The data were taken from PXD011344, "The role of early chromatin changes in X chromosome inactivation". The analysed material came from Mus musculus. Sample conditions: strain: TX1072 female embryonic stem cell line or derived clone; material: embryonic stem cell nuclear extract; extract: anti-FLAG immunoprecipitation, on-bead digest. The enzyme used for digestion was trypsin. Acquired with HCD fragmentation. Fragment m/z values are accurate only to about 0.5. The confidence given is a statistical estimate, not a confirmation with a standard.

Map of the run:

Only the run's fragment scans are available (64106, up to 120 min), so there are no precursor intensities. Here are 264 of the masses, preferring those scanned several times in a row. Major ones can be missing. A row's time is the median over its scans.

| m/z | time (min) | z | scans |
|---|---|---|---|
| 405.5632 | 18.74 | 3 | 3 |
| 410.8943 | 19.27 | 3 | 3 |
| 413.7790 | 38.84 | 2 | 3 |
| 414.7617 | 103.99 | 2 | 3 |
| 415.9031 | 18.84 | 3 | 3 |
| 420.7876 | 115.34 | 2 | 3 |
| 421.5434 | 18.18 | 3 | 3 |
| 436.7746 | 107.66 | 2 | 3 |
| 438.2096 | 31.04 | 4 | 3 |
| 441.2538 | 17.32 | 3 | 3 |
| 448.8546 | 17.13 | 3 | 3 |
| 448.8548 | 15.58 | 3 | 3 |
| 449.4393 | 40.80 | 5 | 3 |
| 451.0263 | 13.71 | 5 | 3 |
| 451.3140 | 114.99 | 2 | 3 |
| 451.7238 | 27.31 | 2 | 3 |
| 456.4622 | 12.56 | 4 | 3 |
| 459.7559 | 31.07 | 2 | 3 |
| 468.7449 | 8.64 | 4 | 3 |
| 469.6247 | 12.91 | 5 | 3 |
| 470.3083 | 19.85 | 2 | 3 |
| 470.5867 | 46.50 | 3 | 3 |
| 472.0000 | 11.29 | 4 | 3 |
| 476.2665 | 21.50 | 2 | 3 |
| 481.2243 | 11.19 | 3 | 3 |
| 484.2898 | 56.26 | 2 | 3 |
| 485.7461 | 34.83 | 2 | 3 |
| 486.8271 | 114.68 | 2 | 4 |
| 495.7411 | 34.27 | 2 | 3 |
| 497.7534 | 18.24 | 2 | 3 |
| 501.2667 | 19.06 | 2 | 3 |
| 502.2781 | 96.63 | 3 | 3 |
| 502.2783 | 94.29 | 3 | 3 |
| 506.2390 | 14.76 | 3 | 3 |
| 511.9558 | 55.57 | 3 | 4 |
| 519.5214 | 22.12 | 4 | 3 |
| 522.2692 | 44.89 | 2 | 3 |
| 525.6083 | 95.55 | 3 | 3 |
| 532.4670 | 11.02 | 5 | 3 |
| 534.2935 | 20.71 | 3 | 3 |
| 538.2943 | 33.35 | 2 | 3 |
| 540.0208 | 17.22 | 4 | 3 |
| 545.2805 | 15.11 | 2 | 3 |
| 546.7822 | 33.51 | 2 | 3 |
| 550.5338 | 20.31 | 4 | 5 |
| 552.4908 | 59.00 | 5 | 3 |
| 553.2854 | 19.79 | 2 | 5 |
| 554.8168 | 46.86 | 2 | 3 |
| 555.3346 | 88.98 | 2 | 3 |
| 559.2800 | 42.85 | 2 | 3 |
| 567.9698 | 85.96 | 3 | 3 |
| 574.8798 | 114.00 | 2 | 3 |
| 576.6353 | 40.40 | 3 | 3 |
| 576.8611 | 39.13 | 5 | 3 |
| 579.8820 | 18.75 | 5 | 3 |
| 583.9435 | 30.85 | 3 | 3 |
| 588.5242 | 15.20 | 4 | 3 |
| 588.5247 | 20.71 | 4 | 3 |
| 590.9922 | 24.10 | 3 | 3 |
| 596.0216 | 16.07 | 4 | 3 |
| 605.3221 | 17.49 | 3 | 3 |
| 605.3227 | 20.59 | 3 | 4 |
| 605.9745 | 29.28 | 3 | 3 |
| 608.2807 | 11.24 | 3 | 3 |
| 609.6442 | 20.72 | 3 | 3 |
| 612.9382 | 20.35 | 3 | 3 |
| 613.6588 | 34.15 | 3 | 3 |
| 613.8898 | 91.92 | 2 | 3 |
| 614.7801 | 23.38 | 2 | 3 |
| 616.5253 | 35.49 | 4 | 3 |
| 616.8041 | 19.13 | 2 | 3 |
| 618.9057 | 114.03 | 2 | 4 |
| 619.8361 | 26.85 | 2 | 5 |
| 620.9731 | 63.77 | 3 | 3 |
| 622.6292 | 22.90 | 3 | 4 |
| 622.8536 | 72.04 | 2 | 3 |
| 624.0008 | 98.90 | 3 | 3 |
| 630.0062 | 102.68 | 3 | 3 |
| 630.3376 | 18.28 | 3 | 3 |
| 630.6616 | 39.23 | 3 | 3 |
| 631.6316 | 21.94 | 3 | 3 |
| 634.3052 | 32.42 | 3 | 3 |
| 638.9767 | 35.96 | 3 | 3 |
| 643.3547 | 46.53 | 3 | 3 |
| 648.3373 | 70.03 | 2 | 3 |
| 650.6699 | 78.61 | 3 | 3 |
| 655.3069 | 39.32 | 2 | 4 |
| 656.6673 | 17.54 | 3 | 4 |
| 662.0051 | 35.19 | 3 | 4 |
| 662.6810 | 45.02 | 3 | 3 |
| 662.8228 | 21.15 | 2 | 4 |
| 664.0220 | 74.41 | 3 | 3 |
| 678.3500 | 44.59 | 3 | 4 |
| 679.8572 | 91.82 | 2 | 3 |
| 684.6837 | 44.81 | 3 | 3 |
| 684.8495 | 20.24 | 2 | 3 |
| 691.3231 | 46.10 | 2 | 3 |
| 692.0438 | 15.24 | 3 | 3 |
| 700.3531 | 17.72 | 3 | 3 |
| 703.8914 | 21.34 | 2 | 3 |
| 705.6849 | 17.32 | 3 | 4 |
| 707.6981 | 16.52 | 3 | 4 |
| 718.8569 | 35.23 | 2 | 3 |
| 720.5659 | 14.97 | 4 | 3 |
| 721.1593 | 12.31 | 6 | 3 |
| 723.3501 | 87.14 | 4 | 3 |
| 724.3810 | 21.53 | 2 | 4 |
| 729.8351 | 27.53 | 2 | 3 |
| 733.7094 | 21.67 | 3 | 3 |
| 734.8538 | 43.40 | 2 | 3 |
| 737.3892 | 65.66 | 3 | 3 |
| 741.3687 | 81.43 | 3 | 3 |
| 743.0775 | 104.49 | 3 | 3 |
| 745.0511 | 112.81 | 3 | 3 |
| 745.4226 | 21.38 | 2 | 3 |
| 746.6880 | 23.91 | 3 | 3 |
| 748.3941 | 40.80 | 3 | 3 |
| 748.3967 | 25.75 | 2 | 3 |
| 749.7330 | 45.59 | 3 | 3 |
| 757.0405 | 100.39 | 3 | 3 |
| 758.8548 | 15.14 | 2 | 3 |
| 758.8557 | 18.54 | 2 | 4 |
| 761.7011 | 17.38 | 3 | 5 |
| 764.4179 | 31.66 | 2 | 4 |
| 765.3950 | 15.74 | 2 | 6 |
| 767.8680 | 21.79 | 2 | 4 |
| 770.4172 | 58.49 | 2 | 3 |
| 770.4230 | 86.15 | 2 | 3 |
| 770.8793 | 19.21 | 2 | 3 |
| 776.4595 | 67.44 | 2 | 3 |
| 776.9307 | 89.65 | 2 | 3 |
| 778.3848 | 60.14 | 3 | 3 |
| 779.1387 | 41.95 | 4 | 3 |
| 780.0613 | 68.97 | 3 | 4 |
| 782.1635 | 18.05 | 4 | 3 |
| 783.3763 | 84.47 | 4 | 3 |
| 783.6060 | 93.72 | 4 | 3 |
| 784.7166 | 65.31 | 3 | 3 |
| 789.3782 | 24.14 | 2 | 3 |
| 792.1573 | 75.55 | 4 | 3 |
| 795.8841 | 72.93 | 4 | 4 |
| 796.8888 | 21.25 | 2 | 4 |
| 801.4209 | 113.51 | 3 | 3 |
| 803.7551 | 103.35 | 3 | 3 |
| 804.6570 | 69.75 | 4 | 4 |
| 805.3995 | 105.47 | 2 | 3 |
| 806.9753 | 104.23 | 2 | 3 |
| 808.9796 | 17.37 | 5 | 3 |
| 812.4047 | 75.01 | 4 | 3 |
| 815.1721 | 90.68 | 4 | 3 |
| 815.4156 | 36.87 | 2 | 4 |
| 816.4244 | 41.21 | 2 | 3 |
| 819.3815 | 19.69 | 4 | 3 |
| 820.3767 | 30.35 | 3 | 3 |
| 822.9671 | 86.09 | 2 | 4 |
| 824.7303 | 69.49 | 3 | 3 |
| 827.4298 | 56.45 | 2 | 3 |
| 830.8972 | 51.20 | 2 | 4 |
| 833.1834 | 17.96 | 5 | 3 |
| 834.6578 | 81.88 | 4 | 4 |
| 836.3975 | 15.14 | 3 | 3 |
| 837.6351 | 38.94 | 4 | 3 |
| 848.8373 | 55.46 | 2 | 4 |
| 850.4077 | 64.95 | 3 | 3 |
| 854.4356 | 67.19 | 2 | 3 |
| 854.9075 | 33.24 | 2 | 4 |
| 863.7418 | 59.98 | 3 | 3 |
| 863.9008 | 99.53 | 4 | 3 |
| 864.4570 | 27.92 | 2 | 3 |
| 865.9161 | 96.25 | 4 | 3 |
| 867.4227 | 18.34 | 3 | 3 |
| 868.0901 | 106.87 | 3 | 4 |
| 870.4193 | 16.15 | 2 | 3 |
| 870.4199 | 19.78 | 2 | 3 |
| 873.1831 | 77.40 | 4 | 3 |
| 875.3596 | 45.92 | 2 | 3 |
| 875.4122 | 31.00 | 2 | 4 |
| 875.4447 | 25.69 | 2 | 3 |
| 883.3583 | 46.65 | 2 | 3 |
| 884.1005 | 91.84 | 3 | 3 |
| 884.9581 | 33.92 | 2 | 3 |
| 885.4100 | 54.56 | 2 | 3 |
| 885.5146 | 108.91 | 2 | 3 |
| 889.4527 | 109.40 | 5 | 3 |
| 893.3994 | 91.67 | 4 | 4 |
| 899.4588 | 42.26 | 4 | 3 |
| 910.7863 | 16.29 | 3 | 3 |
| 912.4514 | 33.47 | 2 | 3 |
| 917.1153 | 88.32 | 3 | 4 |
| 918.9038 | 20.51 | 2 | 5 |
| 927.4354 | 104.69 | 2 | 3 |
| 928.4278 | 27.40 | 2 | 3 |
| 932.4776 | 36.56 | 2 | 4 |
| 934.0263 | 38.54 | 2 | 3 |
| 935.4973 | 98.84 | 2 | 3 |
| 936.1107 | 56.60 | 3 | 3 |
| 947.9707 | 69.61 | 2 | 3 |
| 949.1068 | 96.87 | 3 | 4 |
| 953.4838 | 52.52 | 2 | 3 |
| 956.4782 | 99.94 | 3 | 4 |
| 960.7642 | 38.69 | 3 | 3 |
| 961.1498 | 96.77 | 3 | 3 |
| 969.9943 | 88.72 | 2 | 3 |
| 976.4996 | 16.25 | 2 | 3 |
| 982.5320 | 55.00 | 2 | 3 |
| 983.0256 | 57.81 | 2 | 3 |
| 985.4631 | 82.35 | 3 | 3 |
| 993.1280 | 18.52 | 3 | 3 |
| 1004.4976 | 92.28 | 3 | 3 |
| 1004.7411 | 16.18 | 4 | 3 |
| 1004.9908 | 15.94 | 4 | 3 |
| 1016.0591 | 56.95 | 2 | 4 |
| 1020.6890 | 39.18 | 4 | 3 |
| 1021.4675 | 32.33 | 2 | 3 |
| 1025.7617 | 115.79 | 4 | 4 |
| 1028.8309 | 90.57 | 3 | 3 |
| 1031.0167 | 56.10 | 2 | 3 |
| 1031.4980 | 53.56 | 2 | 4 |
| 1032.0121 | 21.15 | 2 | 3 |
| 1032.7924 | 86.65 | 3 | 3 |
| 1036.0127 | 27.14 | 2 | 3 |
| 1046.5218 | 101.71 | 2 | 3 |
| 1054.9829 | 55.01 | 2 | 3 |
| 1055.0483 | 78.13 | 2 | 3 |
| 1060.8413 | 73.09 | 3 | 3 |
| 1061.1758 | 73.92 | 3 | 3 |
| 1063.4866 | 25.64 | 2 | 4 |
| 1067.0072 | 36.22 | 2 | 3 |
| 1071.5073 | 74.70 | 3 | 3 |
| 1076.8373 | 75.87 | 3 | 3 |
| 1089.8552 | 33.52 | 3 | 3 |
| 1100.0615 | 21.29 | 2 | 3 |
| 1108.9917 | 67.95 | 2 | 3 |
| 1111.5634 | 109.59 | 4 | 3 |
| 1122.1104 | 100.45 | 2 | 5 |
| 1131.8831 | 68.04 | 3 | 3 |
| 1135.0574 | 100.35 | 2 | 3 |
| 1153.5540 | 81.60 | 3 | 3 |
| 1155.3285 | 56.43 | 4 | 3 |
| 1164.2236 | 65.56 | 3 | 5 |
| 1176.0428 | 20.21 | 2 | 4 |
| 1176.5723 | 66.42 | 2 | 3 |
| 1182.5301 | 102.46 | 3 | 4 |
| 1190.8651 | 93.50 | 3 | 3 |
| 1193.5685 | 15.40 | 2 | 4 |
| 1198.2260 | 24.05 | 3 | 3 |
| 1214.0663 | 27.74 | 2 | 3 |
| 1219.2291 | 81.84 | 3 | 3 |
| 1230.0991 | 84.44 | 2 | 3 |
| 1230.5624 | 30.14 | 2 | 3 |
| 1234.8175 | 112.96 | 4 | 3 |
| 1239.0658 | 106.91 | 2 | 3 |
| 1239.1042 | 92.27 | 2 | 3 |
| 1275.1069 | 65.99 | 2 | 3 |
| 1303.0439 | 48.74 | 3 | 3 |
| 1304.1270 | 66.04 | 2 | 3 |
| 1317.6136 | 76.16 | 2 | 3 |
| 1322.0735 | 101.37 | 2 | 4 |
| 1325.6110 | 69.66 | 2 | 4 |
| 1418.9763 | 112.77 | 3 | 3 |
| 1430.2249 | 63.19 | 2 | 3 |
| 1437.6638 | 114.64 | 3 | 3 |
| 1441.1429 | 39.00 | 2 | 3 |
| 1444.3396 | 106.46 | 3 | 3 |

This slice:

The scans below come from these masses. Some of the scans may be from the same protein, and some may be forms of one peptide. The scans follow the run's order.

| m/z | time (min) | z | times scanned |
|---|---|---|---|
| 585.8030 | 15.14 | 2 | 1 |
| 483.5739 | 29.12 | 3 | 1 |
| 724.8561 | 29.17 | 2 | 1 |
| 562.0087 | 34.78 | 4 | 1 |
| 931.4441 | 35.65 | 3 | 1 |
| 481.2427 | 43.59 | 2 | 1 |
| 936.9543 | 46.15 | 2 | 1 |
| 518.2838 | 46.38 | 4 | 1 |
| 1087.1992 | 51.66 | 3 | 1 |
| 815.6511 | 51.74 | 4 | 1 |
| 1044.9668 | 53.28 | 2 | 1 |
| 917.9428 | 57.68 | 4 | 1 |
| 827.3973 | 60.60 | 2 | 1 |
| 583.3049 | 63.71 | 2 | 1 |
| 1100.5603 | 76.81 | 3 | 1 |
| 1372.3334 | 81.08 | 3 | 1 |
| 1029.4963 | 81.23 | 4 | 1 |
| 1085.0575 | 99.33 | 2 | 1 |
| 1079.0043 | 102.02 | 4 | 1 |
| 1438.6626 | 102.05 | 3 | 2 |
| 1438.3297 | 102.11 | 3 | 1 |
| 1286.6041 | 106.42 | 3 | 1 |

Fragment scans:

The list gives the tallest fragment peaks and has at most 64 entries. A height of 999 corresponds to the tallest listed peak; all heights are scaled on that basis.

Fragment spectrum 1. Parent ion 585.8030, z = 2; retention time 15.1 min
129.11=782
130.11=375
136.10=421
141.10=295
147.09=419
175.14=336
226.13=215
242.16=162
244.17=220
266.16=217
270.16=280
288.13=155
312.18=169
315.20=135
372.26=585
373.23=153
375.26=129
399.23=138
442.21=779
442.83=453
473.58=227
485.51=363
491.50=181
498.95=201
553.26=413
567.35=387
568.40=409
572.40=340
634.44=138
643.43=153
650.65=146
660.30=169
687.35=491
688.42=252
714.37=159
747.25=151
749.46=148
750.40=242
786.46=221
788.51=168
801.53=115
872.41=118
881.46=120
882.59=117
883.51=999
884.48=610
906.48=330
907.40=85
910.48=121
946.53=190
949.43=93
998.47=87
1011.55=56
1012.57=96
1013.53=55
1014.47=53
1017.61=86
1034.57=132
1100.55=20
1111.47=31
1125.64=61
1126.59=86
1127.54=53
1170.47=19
Likeliest peptide: ASEPVDSLPQK
Match probability: 0.99
From: Protein Shroom4 (Shroom4, Q1W617)
Peak assignments: 883.51 is y8 | 129.11 is y1-18 | 442.21 is y8(2+) | 884.48 is y8 13C | 372.26 is y3 | 687.35 is y6 | 147.09 is y1 | 485.51 is y4 | 572.40 is y5 | 141.10 is b2-18 | 270.16 is b3-18 | 688.42 is y6 13C | 786.46 is y7 | 288.13 is b3 | 373.23 is y3 13C | 1012.57 is y9 | 1013.53 is y9 13C

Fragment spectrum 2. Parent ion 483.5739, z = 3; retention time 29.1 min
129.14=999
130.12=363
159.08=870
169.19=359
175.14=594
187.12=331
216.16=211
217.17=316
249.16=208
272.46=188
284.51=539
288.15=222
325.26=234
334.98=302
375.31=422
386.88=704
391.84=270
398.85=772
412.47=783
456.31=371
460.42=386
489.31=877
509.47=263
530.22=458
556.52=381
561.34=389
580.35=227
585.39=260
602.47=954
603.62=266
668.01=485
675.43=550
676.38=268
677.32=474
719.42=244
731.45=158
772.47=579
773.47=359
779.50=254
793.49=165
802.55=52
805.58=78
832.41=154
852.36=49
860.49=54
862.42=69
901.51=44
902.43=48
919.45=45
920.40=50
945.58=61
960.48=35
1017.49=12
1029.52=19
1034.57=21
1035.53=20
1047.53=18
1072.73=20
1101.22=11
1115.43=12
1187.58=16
Likeliest peptide: GGKGDDFPWWKR
Match probability: 0.99
From: Mitochondrial inner membrane m-AAA protease component AFG3L1 (Afg3l1, Q920A7)
Peak assignments: 489.31 is y3 | 159.08 is imm(W) | 386.88 is y5(2+) | 175.14 is y1 | 772.47 is y5 | 675.43 is y4 | 668.01 is y10(2+) | 677.32 is b7 | 530.22 is b6 | 460.42 is y6(2+) | 773.47 is y5 13C | 676.38 is y4 13C | 902.43 is y6-17 | 919.45 is y6 | 901.51 is y6-18 | 960.48 is b9 | 1034.57 is y7

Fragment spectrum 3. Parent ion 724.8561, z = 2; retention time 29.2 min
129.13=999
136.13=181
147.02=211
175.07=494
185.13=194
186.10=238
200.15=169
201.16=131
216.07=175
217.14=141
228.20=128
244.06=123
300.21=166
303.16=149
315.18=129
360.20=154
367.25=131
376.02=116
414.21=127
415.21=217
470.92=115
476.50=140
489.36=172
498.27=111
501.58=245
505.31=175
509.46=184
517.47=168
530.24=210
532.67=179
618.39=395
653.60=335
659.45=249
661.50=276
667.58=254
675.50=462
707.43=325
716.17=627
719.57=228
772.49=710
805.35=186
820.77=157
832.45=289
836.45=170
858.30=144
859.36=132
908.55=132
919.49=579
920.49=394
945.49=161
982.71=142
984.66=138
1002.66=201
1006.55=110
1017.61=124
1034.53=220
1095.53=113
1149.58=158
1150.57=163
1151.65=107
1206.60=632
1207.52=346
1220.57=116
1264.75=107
Same neutral mass as scan 2, at another charge and at about the same time. Recurring here: scan 2's b6, y1, y3, y4, y5, y6 and y7.
Likeliest peptide: GGKGDDFPWWKR
Match probability: 0.99
From: Mitochondrial inner membrane m-AAA protease component AFG3L1 (Afg3l1, Q920A7)
Peak assignments: 772.49 is y5 | 1206.60 is y9 | 716.17 is precursor-18(2+) | 919.49 is y6 | 175.07 is y1 | 675.50 is y4 | 920.49 is y6 13C | 1207.52 is y9 13C | 1034.53 is y7 | 415.21 is b5 | 530.24 is b6 | 489.36 is y3 | 300.21 is b4 | 1149.58 is y8 | 303.16 is y2

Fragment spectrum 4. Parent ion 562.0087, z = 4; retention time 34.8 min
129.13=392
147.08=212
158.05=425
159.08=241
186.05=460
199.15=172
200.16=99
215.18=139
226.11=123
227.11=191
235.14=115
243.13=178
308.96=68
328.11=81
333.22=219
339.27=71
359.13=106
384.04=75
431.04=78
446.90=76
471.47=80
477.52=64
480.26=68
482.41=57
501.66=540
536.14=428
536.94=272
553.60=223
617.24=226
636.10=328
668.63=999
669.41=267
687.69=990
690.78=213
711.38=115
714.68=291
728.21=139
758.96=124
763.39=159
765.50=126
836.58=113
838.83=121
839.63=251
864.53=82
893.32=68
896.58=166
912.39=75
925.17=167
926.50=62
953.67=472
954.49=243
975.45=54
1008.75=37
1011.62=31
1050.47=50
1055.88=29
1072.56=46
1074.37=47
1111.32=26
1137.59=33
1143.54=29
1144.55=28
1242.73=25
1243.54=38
Likeliest peptide: NAGPGGDGGNRGGKGDDFPWWK
Match probability: 0.99
From: Mitochondrial inner membrane m-AAA protease component AFG3L1 (Afg3l1, Q920A7)
Peak assignments: 668.63 is y19(3+) | 687.69 is y20(3+) | 953.67 is y18(2+) | 186.05 is b2 | 158.05 is a2 | 129.13 is y1-18 | 636.10 is y18(3+) | 617.24 is y17(3+) | 333.22 is y2 | 147.08 is y1 | 243.13 is b3 | 199.15 is b5(2+) | 925.17 is y17(2+) | 896.58 is y16(2+) | 763.39 is y5 | 215.18 is a3 | 226.11 is b3-17 | 838.83 is y15(2+) | 711.38 is y21(3+) | 308.96 is y4(2+) | 477.52 is b11(2+) | 975.45 is y7-18

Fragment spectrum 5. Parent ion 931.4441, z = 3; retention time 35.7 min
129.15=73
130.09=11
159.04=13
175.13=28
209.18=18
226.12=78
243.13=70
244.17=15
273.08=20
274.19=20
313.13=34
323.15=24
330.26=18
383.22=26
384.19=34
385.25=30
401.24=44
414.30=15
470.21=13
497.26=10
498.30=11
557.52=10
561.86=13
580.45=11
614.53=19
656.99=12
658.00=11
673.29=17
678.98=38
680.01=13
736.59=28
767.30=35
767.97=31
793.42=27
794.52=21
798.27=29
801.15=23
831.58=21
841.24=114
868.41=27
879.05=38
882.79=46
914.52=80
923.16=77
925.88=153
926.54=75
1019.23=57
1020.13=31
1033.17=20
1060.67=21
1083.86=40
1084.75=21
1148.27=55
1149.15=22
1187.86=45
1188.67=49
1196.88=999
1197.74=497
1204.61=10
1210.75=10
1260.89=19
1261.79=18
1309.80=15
Likeliest peptide: ASNKPEESSVYEDENSVASMPRPLR
Match probability: 0.98
From: Protein Shroom4 (Shroom4, Q1W617)
Peak assignments: 1196.88 is y21(2+) | 925.88 is precursor-18(3+) | 841.24 is y22(3+) | 1019.23 is y18(2+) | 1148.27 is y20(2+) | 401.24 is b4 | 1083.86 is y19(2+) | 678.98 is y12(2+) | 384.19 is b4-17 | 175.13 is y1 | 736.59 is y13(2+) | 383.22 is b4-18 | 801.15 is y14(2+) | 273.08 is b3

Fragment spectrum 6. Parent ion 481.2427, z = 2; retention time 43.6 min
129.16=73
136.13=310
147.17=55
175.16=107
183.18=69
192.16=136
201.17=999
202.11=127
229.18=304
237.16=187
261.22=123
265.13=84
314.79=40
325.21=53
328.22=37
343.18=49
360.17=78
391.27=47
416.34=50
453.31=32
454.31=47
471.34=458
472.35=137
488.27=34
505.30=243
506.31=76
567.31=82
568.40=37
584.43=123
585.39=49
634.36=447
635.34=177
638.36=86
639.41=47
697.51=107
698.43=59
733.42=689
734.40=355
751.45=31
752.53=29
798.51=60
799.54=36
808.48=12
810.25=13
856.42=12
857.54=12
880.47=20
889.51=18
Likeliest peptide: DIVENICR
Match probability: 0.99
From: Lamina-associated polypeptide 2, isoforms alpha/zeta (Tmpo, Q61033)
Peak assignments: 201.17 is a2 | 733.42 is y6 | 634.36 is y5 | 734.40 is y6 13C | 229.18 is b2 | 505.30 is y4 | 635.34 is y5 13C | 261.22 is y2-17 | 175.16 is y1 | 506.31 is y4 13C | 391.27 is y3 | 328.22 is b3 | 488.27 is y4-17

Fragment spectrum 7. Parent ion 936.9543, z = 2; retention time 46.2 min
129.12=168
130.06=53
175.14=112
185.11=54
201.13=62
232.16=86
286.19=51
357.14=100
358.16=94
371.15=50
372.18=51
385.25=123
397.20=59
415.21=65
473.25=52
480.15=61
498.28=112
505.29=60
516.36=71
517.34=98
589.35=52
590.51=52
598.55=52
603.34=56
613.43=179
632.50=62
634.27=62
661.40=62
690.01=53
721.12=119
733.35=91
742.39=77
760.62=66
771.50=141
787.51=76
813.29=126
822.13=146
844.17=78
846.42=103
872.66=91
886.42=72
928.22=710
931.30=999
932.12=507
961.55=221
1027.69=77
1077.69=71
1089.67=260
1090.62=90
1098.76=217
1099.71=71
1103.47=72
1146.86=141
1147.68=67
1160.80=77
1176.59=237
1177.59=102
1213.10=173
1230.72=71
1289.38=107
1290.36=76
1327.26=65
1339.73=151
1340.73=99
Compared with scan 6, the neutral mass is about 911.42 Da heavier. The peaks in common include that scan's y1, y4, y5 and y6.
Likeliest peptide: ETTTTYSKDIVENICR
Match probability: 0.99
From: Lamina-associated polypeptide 2, isoforms alpha/zeta (Tmpo, Q61033)
Peak assignments: 928.22 is precursor-18(2+) | 1089.67 is y9 | 1176.59 is y10 | 961.55 is y8 | 1339.73 is y11 | 822.13 is y14(2+) | 771.50 is y13(2+) | 721.12 is y12(2+) | 175.14 is y1 | 846.42 is y7 | 1177.59 is y10 13C | 1340.73 is y11 13C | 872.66 is y15(2+) | 733.35 is y6 | 1090.62 is y9 13C | 516.36 is b5-18 | 415.21 is b4-18 | 661.40 is y11-18(2+) | 634.27 is y5 | 505.29 is y4

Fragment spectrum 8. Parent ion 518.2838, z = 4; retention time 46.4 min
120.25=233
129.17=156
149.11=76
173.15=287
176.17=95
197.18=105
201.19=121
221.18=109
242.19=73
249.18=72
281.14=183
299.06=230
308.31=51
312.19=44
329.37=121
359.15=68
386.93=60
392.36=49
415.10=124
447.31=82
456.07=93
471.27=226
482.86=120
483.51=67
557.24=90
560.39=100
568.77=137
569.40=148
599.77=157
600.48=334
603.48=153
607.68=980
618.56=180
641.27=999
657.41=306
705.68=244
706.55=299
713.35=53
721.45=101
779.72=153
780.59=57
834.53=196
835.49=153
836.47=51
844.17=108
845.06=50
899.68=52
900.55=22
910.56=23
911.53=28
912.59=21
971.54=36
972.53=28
Likeliest peptide: AAIQEFPVDKWKPITGNR
Match probability: 0.99
From: Protein Shroom4 (Shroom4, Q1W617)
Peak assignments: 607.68 is y10(2+) | 657.41 is y6 | 120.25 is imm(F) | 471.27 is y12(3+) | 779.72 is y13(2+) | 329.37 is y6(2+) | 844.17 is y14(2+) | 560.39 is y5 | 447.31 is y4

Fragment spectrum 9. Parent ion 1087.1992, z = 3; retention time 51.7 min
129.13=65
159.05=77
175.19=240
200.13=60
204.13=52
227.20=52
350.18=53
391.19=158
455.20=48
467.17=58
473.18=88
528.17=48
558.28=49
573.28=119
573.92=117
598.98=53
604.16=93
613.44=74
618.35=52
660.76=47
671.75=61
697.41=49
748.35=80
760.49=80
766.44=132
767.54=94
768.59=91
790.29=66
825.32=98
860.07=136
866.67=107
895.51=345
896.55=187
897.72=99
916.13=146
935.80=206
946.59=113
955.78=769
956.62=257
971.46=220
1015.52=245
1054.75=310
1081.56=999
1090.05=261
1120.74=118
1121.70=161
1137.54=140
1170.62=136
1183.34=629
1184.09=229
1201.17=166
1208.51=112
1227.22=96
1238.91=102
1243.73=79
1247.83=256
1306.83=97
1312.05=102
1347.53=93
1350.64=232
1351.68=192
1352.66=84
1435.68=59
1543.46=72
Likeliest peptide: AQPLRAEEPGVSDQSVFSSEREVLQESER
Match probability: 0.90
From: Lamina-associated polypeptide 2, isoforms alpha/zeta (Tmpo, Q61033)
Peak assignments: 1081.56 is precursor-18(3+) | 955.78 is y16(2+) | 1183.34 is y21(2+) | 895.51 is b8 | 1247.83 is y22(2+) | 175.19 is y1 | 1350.64 is b13 | 971.46 is y8-18 | 1351.68 is b13 13C | 896.55 is b8 13C | 391.19 is y3 | 766.44 is b7 | 573.28 is y9(2+) | 946.59 is y16-18(2+) | 1312.05 is y23(2+) | 1306.83 is b24(2+) | 1347.53 is y24(2+) | 748.35 is b7-18 | 1543.46 is b28(2+) | 200.13 is b2 | 1435.68 is b26(2+) | 618.35 is b12(2+)

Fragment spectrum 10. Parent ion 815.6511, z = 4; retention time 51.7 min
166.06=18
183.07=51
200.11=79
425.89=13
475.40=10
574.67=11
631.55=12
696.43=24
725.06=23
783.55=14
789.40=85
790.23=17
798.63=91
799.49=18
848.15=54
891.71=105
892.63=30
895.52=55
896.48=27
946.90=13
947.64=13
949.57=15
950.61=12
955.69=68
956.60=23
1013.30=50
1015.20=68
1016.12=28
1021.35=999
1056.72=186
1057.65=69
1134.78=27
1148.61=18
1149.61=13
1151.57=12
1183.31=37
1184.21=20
Same neutral mass as scan 9, in a different charge state and at about the same time. Shared peaks include scan 9's b2, b8, y16(2+) and y21(2+).
Likeliest peptide: AQPLRAEEPGVSDQSVFSSEREVLQESER
Match probability: 0.99
From: Lamina-associated polypeptide 2, isoforms alpha/zeta (Tmpo, Q61033)
Peak assignments: 1056.72 is y18(2+) | 891.71 is y15(2+) | 798.63 is y13(2+) | 789.40 is y21(3+) | 200.11 is b2 | 955.69 is y16(2+) | 895.52 is b8 | 848.15 is y14(2+) | 183.07 is b2-17 | 1013.30 is y17(2+) | 1183.31 is y21(2+) | 1134.78 is y20(2+) | 896.48 is b8 13C | 725.06 is y12(2+)

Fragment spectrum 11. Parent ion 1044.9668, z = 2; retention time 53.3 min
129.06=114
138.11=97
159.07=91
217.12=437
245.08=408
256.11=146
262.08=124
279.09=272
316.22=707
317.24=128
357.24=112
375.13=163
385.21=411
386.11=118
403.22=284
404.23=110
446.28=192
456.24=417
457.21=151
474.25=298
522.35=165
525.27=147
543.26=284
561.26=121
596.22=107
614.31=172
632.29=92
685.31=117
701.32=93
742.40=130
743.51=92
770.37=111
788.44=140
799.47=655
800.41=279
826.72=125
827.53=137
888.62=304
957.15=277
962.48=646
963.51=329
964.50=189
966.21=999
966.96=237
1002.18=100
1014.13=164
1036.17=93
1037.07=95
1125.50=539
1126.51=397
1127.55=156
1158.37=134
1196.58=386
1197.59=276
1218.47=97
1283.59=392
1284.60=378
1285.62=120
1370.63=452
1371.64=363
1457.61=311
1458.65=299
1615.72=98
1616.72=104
Likeliest peptide: SAPFASASSSAYYGGYSRPY
Match probability: 0.99
From: NF-kappa-B-activating protein (Nkap, Q9D0F4)
Peak assignments: 966.21 is y18(2+) | 799.47 is y7 | 962.48 is y8 | 1125.50 is y9 | 1370.63 is y12 | 456.24 is b5-18 | 385.21 is b4-18 | 1126.51 is y9 13C | 1283.59 is y11 | 1196.58 is y10 | 1284.60 is y11 13C | 1371.64 is y12 13C | 963.51 is y8 13C | 1457.61 is y13 | 1458.65 is y13 13C | 474.25 is b5 | 403.22 is b4 | 543.26 is b6-18 | 800.41 is y7 13C | 1197.59 is y10 13C | 279.09 is y2 | 446.28 is a5 | 964.50 is b11 | 614.31 is b7-18 | 522.35 is y4 | 375.13 is a4 | 1127.55 is b12 | 457.21 is b5-18 13C | 256.11 is b3 | 788.44 is b9-18 | 742.40 is y6 | 262.08 is y2-17 | 561.26 is b6 | 386.11 is b4-18 13C | 685.31 is y5 | 404.23 is b4 13C | 1616.72 is y15 13C | 1615.72 is y15 | 1036.17 is precursor-18(2+) | 701.32 is b8-18 | 632.29 is b7 | 159.07 is b2

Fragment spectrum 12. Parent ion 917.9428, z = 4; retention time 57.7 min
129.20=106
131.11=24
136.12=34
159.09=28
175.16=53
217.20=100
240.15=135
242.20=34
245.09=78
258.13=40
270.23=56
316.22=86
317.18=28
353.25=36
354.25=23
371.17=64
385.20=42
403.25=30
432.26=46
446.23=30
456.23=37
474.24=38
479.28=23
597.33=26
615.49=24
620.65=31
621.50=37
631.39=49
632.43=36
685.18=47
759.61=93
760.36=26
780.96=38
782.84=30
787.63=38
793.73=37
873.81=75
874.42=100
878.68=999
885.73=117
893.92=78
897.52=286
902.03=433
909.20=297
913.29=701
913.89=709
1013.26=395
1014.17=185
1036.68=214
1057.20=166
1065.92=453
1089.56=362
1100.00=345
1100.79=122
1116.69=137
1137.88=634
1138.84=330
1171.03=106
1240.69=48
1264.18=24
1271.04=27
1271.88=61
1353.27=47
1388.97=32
Likeliest peptide: SAPFASASSSAYYGGYSRPYGGDKPWPSLLDKER selected as M+1
Match probability: 0.40
Alternative assignments: anything else (0.60)
From: NF-kappa-B-activating protein (Nkap, Q9D0F4), if the peptide is right
Peak assignments: 913.29 is precursor-18(4+) | 1065.92 is y29(3+) | 902.03 is y23(3+) | 1013.26 is y27(3+) | 1089.56 is y30(3+) | 1171.03 is y32(3+) | 175.16 is y1 | 1240.69 is y10 | 432.26 is y3 | 385.20 is b4-18 | 474.24 is b5 | 456.23 is b5-18 | 136.12 is imm(Y) | 403.25 is b4 | 446.23 is a5 | 1271.04 is y22(2+) | 131.11 is a2 | 479.28 is y8(2+)

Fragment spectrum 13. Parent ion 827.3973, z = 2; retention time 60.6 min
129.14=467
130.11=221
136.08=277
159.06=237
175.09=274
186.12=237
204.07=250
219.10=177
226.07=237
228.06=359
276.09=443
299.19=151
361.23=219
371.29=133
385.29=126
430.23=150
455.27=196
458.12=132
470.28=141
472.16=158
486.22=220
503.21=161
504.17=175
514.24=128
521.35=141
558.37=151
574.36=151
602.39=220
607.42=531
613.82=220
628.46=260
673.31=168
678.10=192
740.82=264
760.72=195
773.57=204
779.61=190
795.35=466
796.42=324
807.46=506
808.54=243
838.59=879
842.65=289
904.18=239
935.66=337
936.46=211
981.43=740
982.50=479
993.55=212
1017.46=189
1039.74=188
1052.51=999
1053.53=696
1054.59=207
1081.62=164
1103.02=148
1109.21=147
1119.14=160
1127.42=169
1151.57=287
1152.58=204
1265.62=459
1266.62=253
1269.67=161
Likeliest peptide: FAGLNVAWSESSETR
Match probability: 0.99
From: Selenocysteine insertion sequence-binding protein 2 (Secisbp2, Q3U1C4)
Peak assignments: 1052.51 is y9 | 981.43 is y8 | 1053.53 is y9 13C | 982.50 is y8 13C | 795.35 is y7 | 1265.62 is y11 | 276.09 is b3 or y2 | 1151.57 is y10 | 175.09 is y1 | 1266.62 is y11 13C | 159.06 is imm(W) | 602.39 is b6 | 486.22 is b5-17 | 361.23 is a4 | 1152.58 is y10 13C | 219.10 is b2 | 673.31 is b7 | 503.21 is b5 | 574.36 is a6 | 371.29 is b4-18

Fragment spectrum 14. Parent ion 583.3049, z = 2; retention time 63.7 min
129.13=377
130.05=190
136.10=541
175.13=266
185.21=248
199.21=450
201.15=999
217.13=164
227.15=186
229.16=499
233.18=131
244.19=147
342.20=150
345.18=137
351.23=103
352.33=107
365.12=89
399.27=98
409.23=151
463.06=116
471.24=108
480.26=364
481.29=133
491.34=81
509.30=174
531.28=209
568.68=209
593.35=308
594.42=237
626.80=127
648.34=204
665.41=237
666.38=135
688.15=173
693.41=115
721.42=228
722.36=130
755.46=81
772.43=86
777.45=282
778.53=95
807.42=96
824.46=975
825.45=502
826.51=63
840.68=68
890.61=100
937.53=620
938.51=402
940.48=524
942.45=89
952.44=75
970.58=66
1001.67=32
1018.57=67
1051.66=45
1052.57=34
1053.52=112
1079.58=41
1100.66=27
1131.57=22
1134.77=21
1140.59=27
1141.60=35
Likeliest peptide: DIICQIAYAR
Match probability: 0.99
From: Large ribosomal subunit protein uL18 (Rpl5, P47962)
Peak assignments: 201.15 is a2 | 824.46 is y7 | 937.53 is y8 | 136.10 is imm(Y) | 825.45 is y7 13C | 229.16 is b2 | 938.51 is y8 13C | 480.26 is y4 | 593.35 is y5 | 175.13 is y1 | 721.42 is y6 | 409.23 is y3 | 342.20 is b3 | 481.29 is y4 13C | 722.36 is y6 13C | 807.42 is y7-17

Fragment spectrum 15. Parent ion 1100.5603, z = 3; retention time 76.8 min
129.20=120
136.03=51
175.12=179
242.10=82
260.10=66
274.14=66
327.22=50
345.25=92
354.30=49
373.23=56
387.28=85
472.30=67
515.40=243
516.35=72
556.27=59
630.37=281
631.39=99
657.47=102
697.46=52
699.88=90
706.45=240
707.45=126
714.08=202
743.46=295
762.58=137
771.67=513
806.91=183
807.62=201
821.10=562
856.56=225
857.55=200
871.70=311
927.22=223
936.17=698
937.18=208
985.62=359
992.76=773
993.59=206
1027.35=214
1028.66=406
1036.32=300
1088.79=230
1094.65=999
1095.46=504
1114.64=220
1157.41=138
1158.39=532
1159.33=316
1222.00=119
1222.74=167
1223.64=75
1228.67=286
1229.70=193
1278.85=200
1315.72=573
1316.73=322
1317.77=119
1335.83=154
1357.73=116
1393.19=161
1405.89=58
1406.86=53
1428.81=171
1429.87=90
Likeliest peptide: TDKPRLEDKDDLDVTELSNEELLDQLVR selected as M+1
Match probability: 0.90
From: Lamina-associated polypeptide 2, isoforms alpha/zeta (Tmpo, Q61033)
Peak assignments: 992.76 is b17(2+) | 936.17 is b16(2+) | 1315.72 is y11 | 821.10 is b14(2+) | 771.67 is b13(2+) | 1028.66 is y26(3+) | 985.62 is y8 | 1316.73 is y11 13C | 871.70 is b15(2+) | 1036.32 is b18(2+) | 743.46 is y6 | 1228.67 is y10 | 630.37 is y5 | 515.40 is y4 | 856.56 is y7 | 927.22 is b16-18(2+) | 1114.64 is y9 | 714.08 is b12(2+) | 1278.85 is b22(2+) | 1229.70 is y10 13C | 175.12 is y1 | 1428.81 is y12 | 1157.41 is b20(2+) | 657.47 is b11(2+) | 631.39 is y5 13C | 345.25 is b3 | 1429.87 is y12 13C | 387.28 is y3 | 516.35 is y4 13C | 274.14 is y2 | 327.22 is b3-18

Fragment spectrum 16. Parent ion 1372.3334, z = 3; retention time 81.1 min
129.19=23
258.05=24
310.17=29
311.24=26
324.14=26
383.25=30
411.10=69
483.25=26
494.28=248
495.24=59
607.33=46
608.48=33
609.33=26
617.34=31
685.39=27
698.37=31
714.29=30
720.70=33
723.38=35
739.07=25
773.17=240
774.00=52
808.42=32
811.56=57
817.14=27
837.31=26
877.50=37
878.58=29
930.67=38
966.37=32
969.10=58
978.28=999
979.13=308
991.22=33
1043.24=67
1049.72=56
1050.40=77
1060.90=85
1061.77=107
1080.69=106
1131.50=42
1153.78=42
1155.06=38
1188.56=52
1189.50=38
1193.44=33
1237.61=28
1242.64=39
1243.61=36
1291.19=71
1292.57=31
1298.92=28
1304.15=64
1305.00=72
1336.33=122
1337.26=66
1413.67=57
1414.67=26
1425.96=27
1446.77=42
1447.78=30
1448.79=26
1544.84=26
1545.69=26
Likeliest peptide: SKGPLSQLCDTNEAVEETQEPPESPPLSASNASLLPSYK selected as M+1
Match probability: 0.70
Alternative assignments: SKGPLSQLCDTN[Deamidated]EAVEETQEPPESPPLSASNASLLPSYK (0.10); anything else (0.20)
Either deamidation, or the instrument picked a heavier isotope.
From: Protein Shroom4 (Shroom4, Q1W617), if the peptide is right
Peak assignments (best match): 978.28 is y19(2+) | 494.28 is y4 | 773.17 is y15(2+) | 1061.77 is y10-18 | 1080.69 is b20(2+) | 495.24 is y4 13C | 811.56 is b8 | 607.33 is y5 | 698.37 is b7 | 310.17 is y2 | 1237.61 is y12 | 483.25 is b5 | 1545.69 is y15 13C | 1544.84 is y15 | 129.19 is y1-18

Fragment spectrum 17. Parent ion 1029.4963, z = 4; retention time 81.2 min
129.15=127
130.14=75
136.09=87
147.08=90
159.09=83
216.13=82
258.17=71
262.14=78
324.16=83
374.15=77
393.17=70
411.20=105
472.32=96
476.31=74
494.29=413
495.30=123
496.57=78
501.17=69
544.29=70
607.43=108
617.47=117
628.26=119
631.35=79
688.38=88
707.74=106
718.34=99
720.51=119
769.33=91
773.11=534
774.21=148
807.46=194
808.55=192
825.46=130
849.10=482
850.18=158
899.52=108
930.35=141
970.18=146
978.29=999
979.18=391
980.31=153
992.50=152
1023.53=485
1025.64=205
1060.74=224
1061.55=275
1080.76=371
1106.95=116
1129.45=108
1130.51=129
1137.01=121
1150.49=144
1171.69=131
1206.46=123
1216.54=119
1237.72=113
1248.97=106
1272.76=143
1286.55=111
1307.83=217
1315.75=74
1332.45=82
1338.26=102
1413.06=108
Likeliest peptide: SKGPLSQLCDTNEAVEETQ[Deamidated]EPPESPPLSASNASLLPSYK
Match probability: 0.35
Alternative assignments: SKGPLSQLCDTN[Deamidated]EAVEETQEPPESPPLSASNASLLPSYK (0.25); SKGPLSQ[Deamidated]LCDTNEAVEETQEPPESPPLSASNASLLPSYK (0.05); anything else (0.35)
The site of the modification is ambiguous.
From: Protein Shroom4 (Shroom4, Q1W617), if the peptide is right
Peak assignments (best match): 978.29 is y19(2+) | 773.11 is y15(2+) | 494.29 is y4 | 1080.76 is b20(2+) | 1061.55 is y10-18 | 807.46 is y7 | 992.50 is y9 | 1150.49 is y11 | 1130.51 is b11 | 129.15 is y1-18 | 495.30 is y4 13C | 1216.54 is a12 | 720.51 is y6 | 1106.95 is y21(2+) | 1237.72 is y12 | 1286.55 is y24(2+) or b24(2+) | 607.43 is y5 | 1129.45 is b21(2+) | 147.08 is y1 | 136.09 is imm(Y) | 216.13 is b2 | 496.57 is y9(2+) | 476.31 is y4-18

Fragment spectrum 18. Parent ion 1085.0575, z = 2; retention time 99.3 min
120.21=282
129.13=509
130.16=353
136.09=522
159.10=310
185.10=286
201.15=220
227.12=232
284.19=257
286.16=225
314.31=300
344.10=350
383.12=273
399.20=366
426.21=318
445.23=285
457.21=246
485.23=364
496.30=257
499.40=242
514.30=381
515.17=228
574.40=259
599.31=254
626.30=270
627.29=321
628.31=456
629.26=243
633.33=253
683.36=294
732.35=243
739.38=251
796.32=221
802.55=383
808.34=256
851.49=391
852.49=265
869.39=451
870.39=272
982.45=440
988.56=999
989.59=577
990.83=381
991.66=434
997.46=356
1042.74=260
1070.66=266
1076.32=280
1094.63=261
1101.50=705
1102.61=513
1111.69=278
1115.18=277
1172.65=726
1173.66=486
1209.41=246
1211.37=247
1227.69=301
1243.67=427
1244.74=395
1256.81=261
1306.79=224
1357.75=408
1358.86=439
Likeliest peptide: GLLDDINANAALGEEVEANLK
Match probability: 0.99
From: Protein Shroom4 (Shroom4, Q1W617)
Peak assignments: 988.56 is y9 | 1172.65 is y11 | 1101.50 is y10 | 989.59 is y9 13C | 1102.61 is y10 13C | 129.13 is y1-18 | 1173.66 is y11 13C | 1243.67 is y12 | 1357.75 is y13 | 1244.74 is y12 13C | 802.55 is y7 | 514.30 is b5 | 399.20 is b4 | 997.46 is b10 | 627.29 is b6 | 445.23 is y4 | 1076.32 is precursor-18(2+) | 574.40 is y5 | 496.30 is b5-18 | 284.19 is b3 | 599.31 is a6

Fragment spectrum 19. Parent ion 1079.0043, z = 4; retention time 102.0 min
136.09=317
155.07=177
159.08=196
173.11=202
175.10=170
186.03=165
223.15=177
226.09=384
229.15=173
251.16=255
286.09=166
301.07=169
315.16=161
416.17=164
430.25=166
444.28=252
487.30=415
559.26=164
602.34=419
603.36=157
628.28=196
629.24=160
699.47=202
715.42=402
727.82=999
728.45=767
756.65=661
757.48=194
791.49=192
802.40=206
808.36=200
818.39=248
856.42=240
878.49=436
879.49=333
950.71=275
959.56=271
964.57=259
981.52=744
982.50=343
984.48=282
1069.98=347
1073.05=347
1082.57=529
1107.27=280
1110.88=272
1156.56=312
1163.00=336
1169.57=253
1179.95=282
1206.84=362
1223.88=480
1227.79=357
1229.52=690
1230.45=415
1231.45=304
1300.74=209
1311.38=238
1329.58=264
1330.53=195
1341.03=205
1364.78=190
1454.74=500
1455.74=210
Likeliest peptide: FGMDKIYEGQVEVNGGEYNVESIDGQPGAFTCYLDAGLAR
Match probability: 0.90
From: Large ribosomal subunit protein uL18 (Rpl5, P47962)
Peak assignments: 727.82 is y14(2+) | 981.52 is y9 | 1229.52 is y11 | 1082.57 is y10 | 1454.74 is y14 | 1223.88 is b22(2+) | 878.49 is y8 | 602.34 is y6 | 487.30 is y5 | 1230.45 is y11 13C | 715.42 is y7 | 982.50 is y9 13C | 136.09 is imm(Y) | 984.48 is b8 | 1179.95 is b21(2+) | 964.57 is y9-17 | 1169.57 is b10 | 1455.74 is y14 13C | 1300.74 is y12 | 699.47 is b12(2+) | 229.15 is y2-17 | 175.10 is y1 | 416.17 is y4 | 603.36 is y6 13C

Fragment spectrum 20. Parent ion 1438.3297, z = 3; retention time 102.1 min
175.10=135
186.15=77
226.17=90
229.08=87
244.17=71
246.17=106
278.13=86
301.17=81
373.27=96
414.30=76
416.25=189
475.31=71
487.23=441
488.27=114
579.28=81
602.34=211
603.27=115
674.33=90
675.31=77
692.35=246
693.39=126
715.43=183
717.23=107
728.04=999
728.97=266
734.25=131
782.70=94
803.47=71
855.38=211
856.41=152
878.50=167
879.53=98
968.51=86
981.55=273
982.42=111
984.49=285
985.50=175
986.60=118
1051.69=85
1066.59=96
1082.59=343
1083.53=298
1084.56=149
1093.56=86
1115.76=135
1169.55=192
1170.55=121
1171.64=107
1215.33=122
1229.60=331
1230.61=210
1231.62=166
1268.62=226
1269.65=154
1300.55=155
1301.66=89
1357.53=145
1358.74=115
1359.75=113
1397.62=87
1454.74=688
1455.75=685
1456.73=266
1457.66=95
The same neutral mass as scan 19, at another charge and at about the same time. Recurring here: scan 19's y7, y8, y9, y10, y11, y12, y14 and y14(2+).
Likeliest peptide: FGMDKIYEGQVEVNGGEYNVESIDGQPGAFTCYLDAGLAR
Match probability: 0.99
From: Large ribosomal subunit protein uL18 (Rpl5, P47962)
Peak assignments: 728.04 is y14(2+) | 1454.74 is y14 | 1455.75 is y14 13C | 487.23 is y5 | 1082.59 is y10 | 1229.60 is y11 | 1083.53 is y10 13C | 984.49 is b8 | 981.55 is y9 | 692.35 is b6 | 1268.62 is b11 | 855.38 is b7 | 602.34 is y6 | 1169.55 is b10 | 416.25 is y4 | 715.43 is y7 | 985.50 is b8 13C | 878.50 is y8 | 1300.55 is y12 | 1269.65 is b11 13C | 1115.76 is b20(2+) | 175.10 is y1 | 693.39 is b6 13C | 1170.55 is b10 13C | 488.27 is y5 13C | 982.42 is y9 13C | 246.17 is y2 | 879.53 is y8 13C | 674.33 is b6-18 | 1301.66 is y12 13C | 1397.62 is b12 | 579.28 is b5 | 244.17 is y5(2+)

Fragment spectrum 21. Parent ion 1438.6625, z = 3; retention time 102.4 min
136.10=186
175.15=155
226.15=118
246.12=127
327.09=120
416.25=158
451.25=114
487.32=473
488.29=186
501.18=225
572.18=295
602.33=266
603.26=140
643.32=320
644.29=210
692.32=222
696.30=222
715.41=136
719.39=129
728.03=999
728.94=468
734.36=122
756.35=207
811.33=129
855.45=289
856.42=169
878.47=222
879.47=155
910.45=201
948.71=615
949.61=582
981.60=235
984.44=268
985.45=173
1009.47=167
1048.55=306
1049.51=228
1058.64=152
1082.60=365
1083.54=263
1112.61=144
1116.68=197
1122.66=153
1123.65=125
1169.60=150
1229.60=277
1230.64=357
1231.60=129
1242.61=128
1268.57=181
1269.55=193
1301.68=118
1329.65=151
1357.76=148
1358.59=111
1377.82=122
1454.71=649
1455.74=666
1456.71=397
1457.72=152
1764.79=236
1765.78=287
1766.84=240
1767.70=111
Relative to scan 19, the neutral mass is about 0.98 Da heavier. Shared peaks include scan 19's y6, y7, y8, y9, y10, y11, y14 and y14(2+).
Likeliest peptide: FGMDKIYEGQVEVN[Deamidated]GGEYNVESIDGQPGAFTCYLDAGLAR
Match probability: 0.80
Alternative assignments: FGMDKIYEGQVEVNGGEYNVESIDGQPGAFTCYLDAGLAR selected as M+1 (0.10)
From: Large ribosomal subunit protein uL18 (Rpl5, P47962)
Peak assignments (best match): 728.03 is y14(2+) | 1455.74 is y14 13C | 1454.71 is y14 | 487.32 is y5 | 1082.60 is y10 | 1230.64 is y23(2+) | 855.45 is b7 | 1229.60 is y11 | 984.44 is b8 | 602.33 is y6 | 1083.54 is y10 13C | 981.60 is y9 | 692.32 is b6 | 878.47 is y8 | 136.10 is imm(Y) | 488.29 is y5 13C | 1268.57 is b11 | 985.45 is b8 13C | 856.42 is b7 13C | 1009.47 is b18(2+) | 416.25 is y4 | 175.15 is y1 | 879.47 is y8 13C | 1169.60 is b10 | 1357.76 is y13 or b25-18(2+) | 603.26 is y6 13C | 715.41 is y7 | 246.12 is y2 | 451.25 is b4

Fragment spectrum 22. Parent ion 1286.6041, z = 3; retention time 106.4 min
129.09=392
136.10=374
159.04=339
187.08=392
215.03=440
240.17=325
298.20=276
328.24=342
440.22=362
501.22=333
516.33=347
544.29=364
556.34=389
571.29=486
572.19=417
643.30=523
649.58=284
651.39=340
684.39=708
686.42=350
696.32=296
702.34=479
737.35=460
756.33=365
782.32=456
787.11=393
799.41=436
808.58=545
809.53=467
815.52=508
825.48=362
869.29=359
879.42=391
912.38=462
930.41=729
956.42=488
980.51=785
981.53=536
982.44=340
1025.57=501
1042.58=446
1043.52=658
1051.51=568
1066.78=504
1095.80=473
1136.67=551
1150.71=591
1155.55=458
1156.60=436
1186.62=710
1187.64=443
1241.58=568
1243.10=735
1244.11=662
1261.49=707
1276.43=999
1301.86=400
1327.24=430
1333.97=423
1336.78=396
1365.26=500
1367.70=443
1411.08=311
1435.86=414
Likeliest peptide: VSSENGVWSVAAGQDYSLFLVDTEDFQPGLYYSGR selected as M+1
Match probability: 0.20
Alternative assignments: SSTHSDHDNSSSLNGGKRSLTSSSLQGGEVGGPDSGNLK selected as M+1 (0.15); VSSEN[Deamidated]GVWSVAAGQDYSLFLVDTEDFQPGLYYSGR (0.10); anything else (0.55)
From: Alsin (Als2, Q920R0), if the peptide is right
Peak assignments (best match): 1243.10 is y21(2+) | 815.52 is y7 | 912.38 is y8 | 187.08 is b2 | 136.10 is imm(Y) | 869.29 is b17(2+) | 159.04 is imm(W)

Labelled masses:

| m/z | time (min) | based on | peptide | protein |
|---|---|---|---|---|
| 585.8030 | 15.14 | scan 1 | ASEPVDSLPQK | Shroom4 |
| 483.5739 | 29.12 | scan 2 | GGKGDDFPWWKR | Afg3l1 |
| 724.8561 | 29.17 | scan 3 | GGKGDDFPWWKR | Afg3l1 |
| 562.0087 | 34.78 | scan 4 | NAGPGGDGGNRGGKGDDFPWWK | Afg3l1 |
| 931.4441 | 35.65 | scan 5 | ASNKPEESSVYEDENSVASMPRPLR | Shroom4 |
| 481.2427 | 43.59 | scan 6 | DIVENICR | Tmpo |
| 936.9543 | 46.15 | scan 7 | ETTTTYSKDIVENICR | Tmpo |
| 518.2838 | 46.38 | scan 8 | AAIQEFPVDKWKPITGNR | Shroom4 |
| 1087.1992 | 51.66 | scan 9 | AQPLRAEEPGVSDQSVFSSEREVLQESER | Tmpo |
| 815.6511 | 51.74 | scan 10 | AQPLRAEEPGVSDQSVFSSEREVLQESER | Tmpo |
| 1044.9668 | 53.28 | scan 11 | SAPFASASSSAYYGGYSRPY | Nkap |
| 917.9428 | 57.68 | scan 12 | SAPFASASSSAYYGGYSRPYGGDKPWPSLLDKER selected as M+1 (only a guess) | Nkap, if the peptide is right |
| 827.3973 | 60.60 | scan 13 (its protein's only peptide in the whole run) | FAGLNVAWSESSETR | Secisbp2 (rests on one peptide) |
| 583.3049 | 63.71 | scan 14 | DIICQIAYAR | Rpl5 |
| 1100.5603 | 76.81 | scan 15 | TDKPRLEDKDDLDVTELSNEELLDQLVR selected as M+1 | Tmpo |
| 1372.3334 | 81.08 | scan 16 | SKGPLSQLCDTNEAVEETQEPPESPPLSASNASLLPSYK selected as M+1 (uncertain) | Shroom4, if the peptide is right |
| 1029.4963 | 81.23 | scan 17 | SKGPLSQLCDTNEAVEETQ[Deamidated]EPPESPPLSASNASLLPSYK (only a guess) | Shroom4, if the peptide is right |
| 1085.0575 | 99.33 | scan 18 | GLLDDINANAALGEEVEANLK | Shroom4 |
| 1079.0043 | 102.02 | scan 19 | FGMDKIYEGQVEVNGGEYNVESIDGQPGAFTCYLDAGLAR | Rpl5 |
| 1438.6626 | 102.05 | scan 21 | FGMDKIYEGQVEVN[Deamidated]GGEYNVESIDGQPGAFTCYLDAGLAR (modification uncertain) | Rpl5 |
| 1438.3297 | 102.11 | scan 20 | FGMDKIYEGQVEVNGGEYNVESIDGQPGAFTCYLDAGLAR | Rpl5 |
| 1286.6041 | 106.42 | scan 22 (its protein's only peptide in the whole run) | VSSENGVWSVAAGQDYSLFLVDTEDFQPGLYYSGR selected as M+1 (only a guess) | Als2, if the peptide is right (rests on one peptide) |

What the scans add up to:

- Scans 1, 5, 8 and 18: 4 peptides of Protein Shroom4 (Shroom4, Q1W617). These scans cover residues 298-308, 953-970, 1021-1045 and 1316-1336 of its 1475 residues. Scans 16 and 17 may belong here too.
- Scans 2, 3 and 4: 2 peptides of Mitochondrial inner membrane m-AAA protease component AFG3L1 (Afg3l1, Q920A7). These scans cover residues 104-126 of its 789 residues.
- Scans 6, 7, 9, 10 and 15: 4 peptides of Lamina-associated polypeptide 2, isoforms alpha/zeta (Tmpo, Q61033). These scans cover residues 98-125, 314-329 and 335-363 of its 693 residues.
- Scans 14, 19, 20 and 21: 2 peptides of Large ribosomal subunit protein uL18 (Rpl5, P47962). These scans cover residues 59-68 and 113-152 of its 297 residues.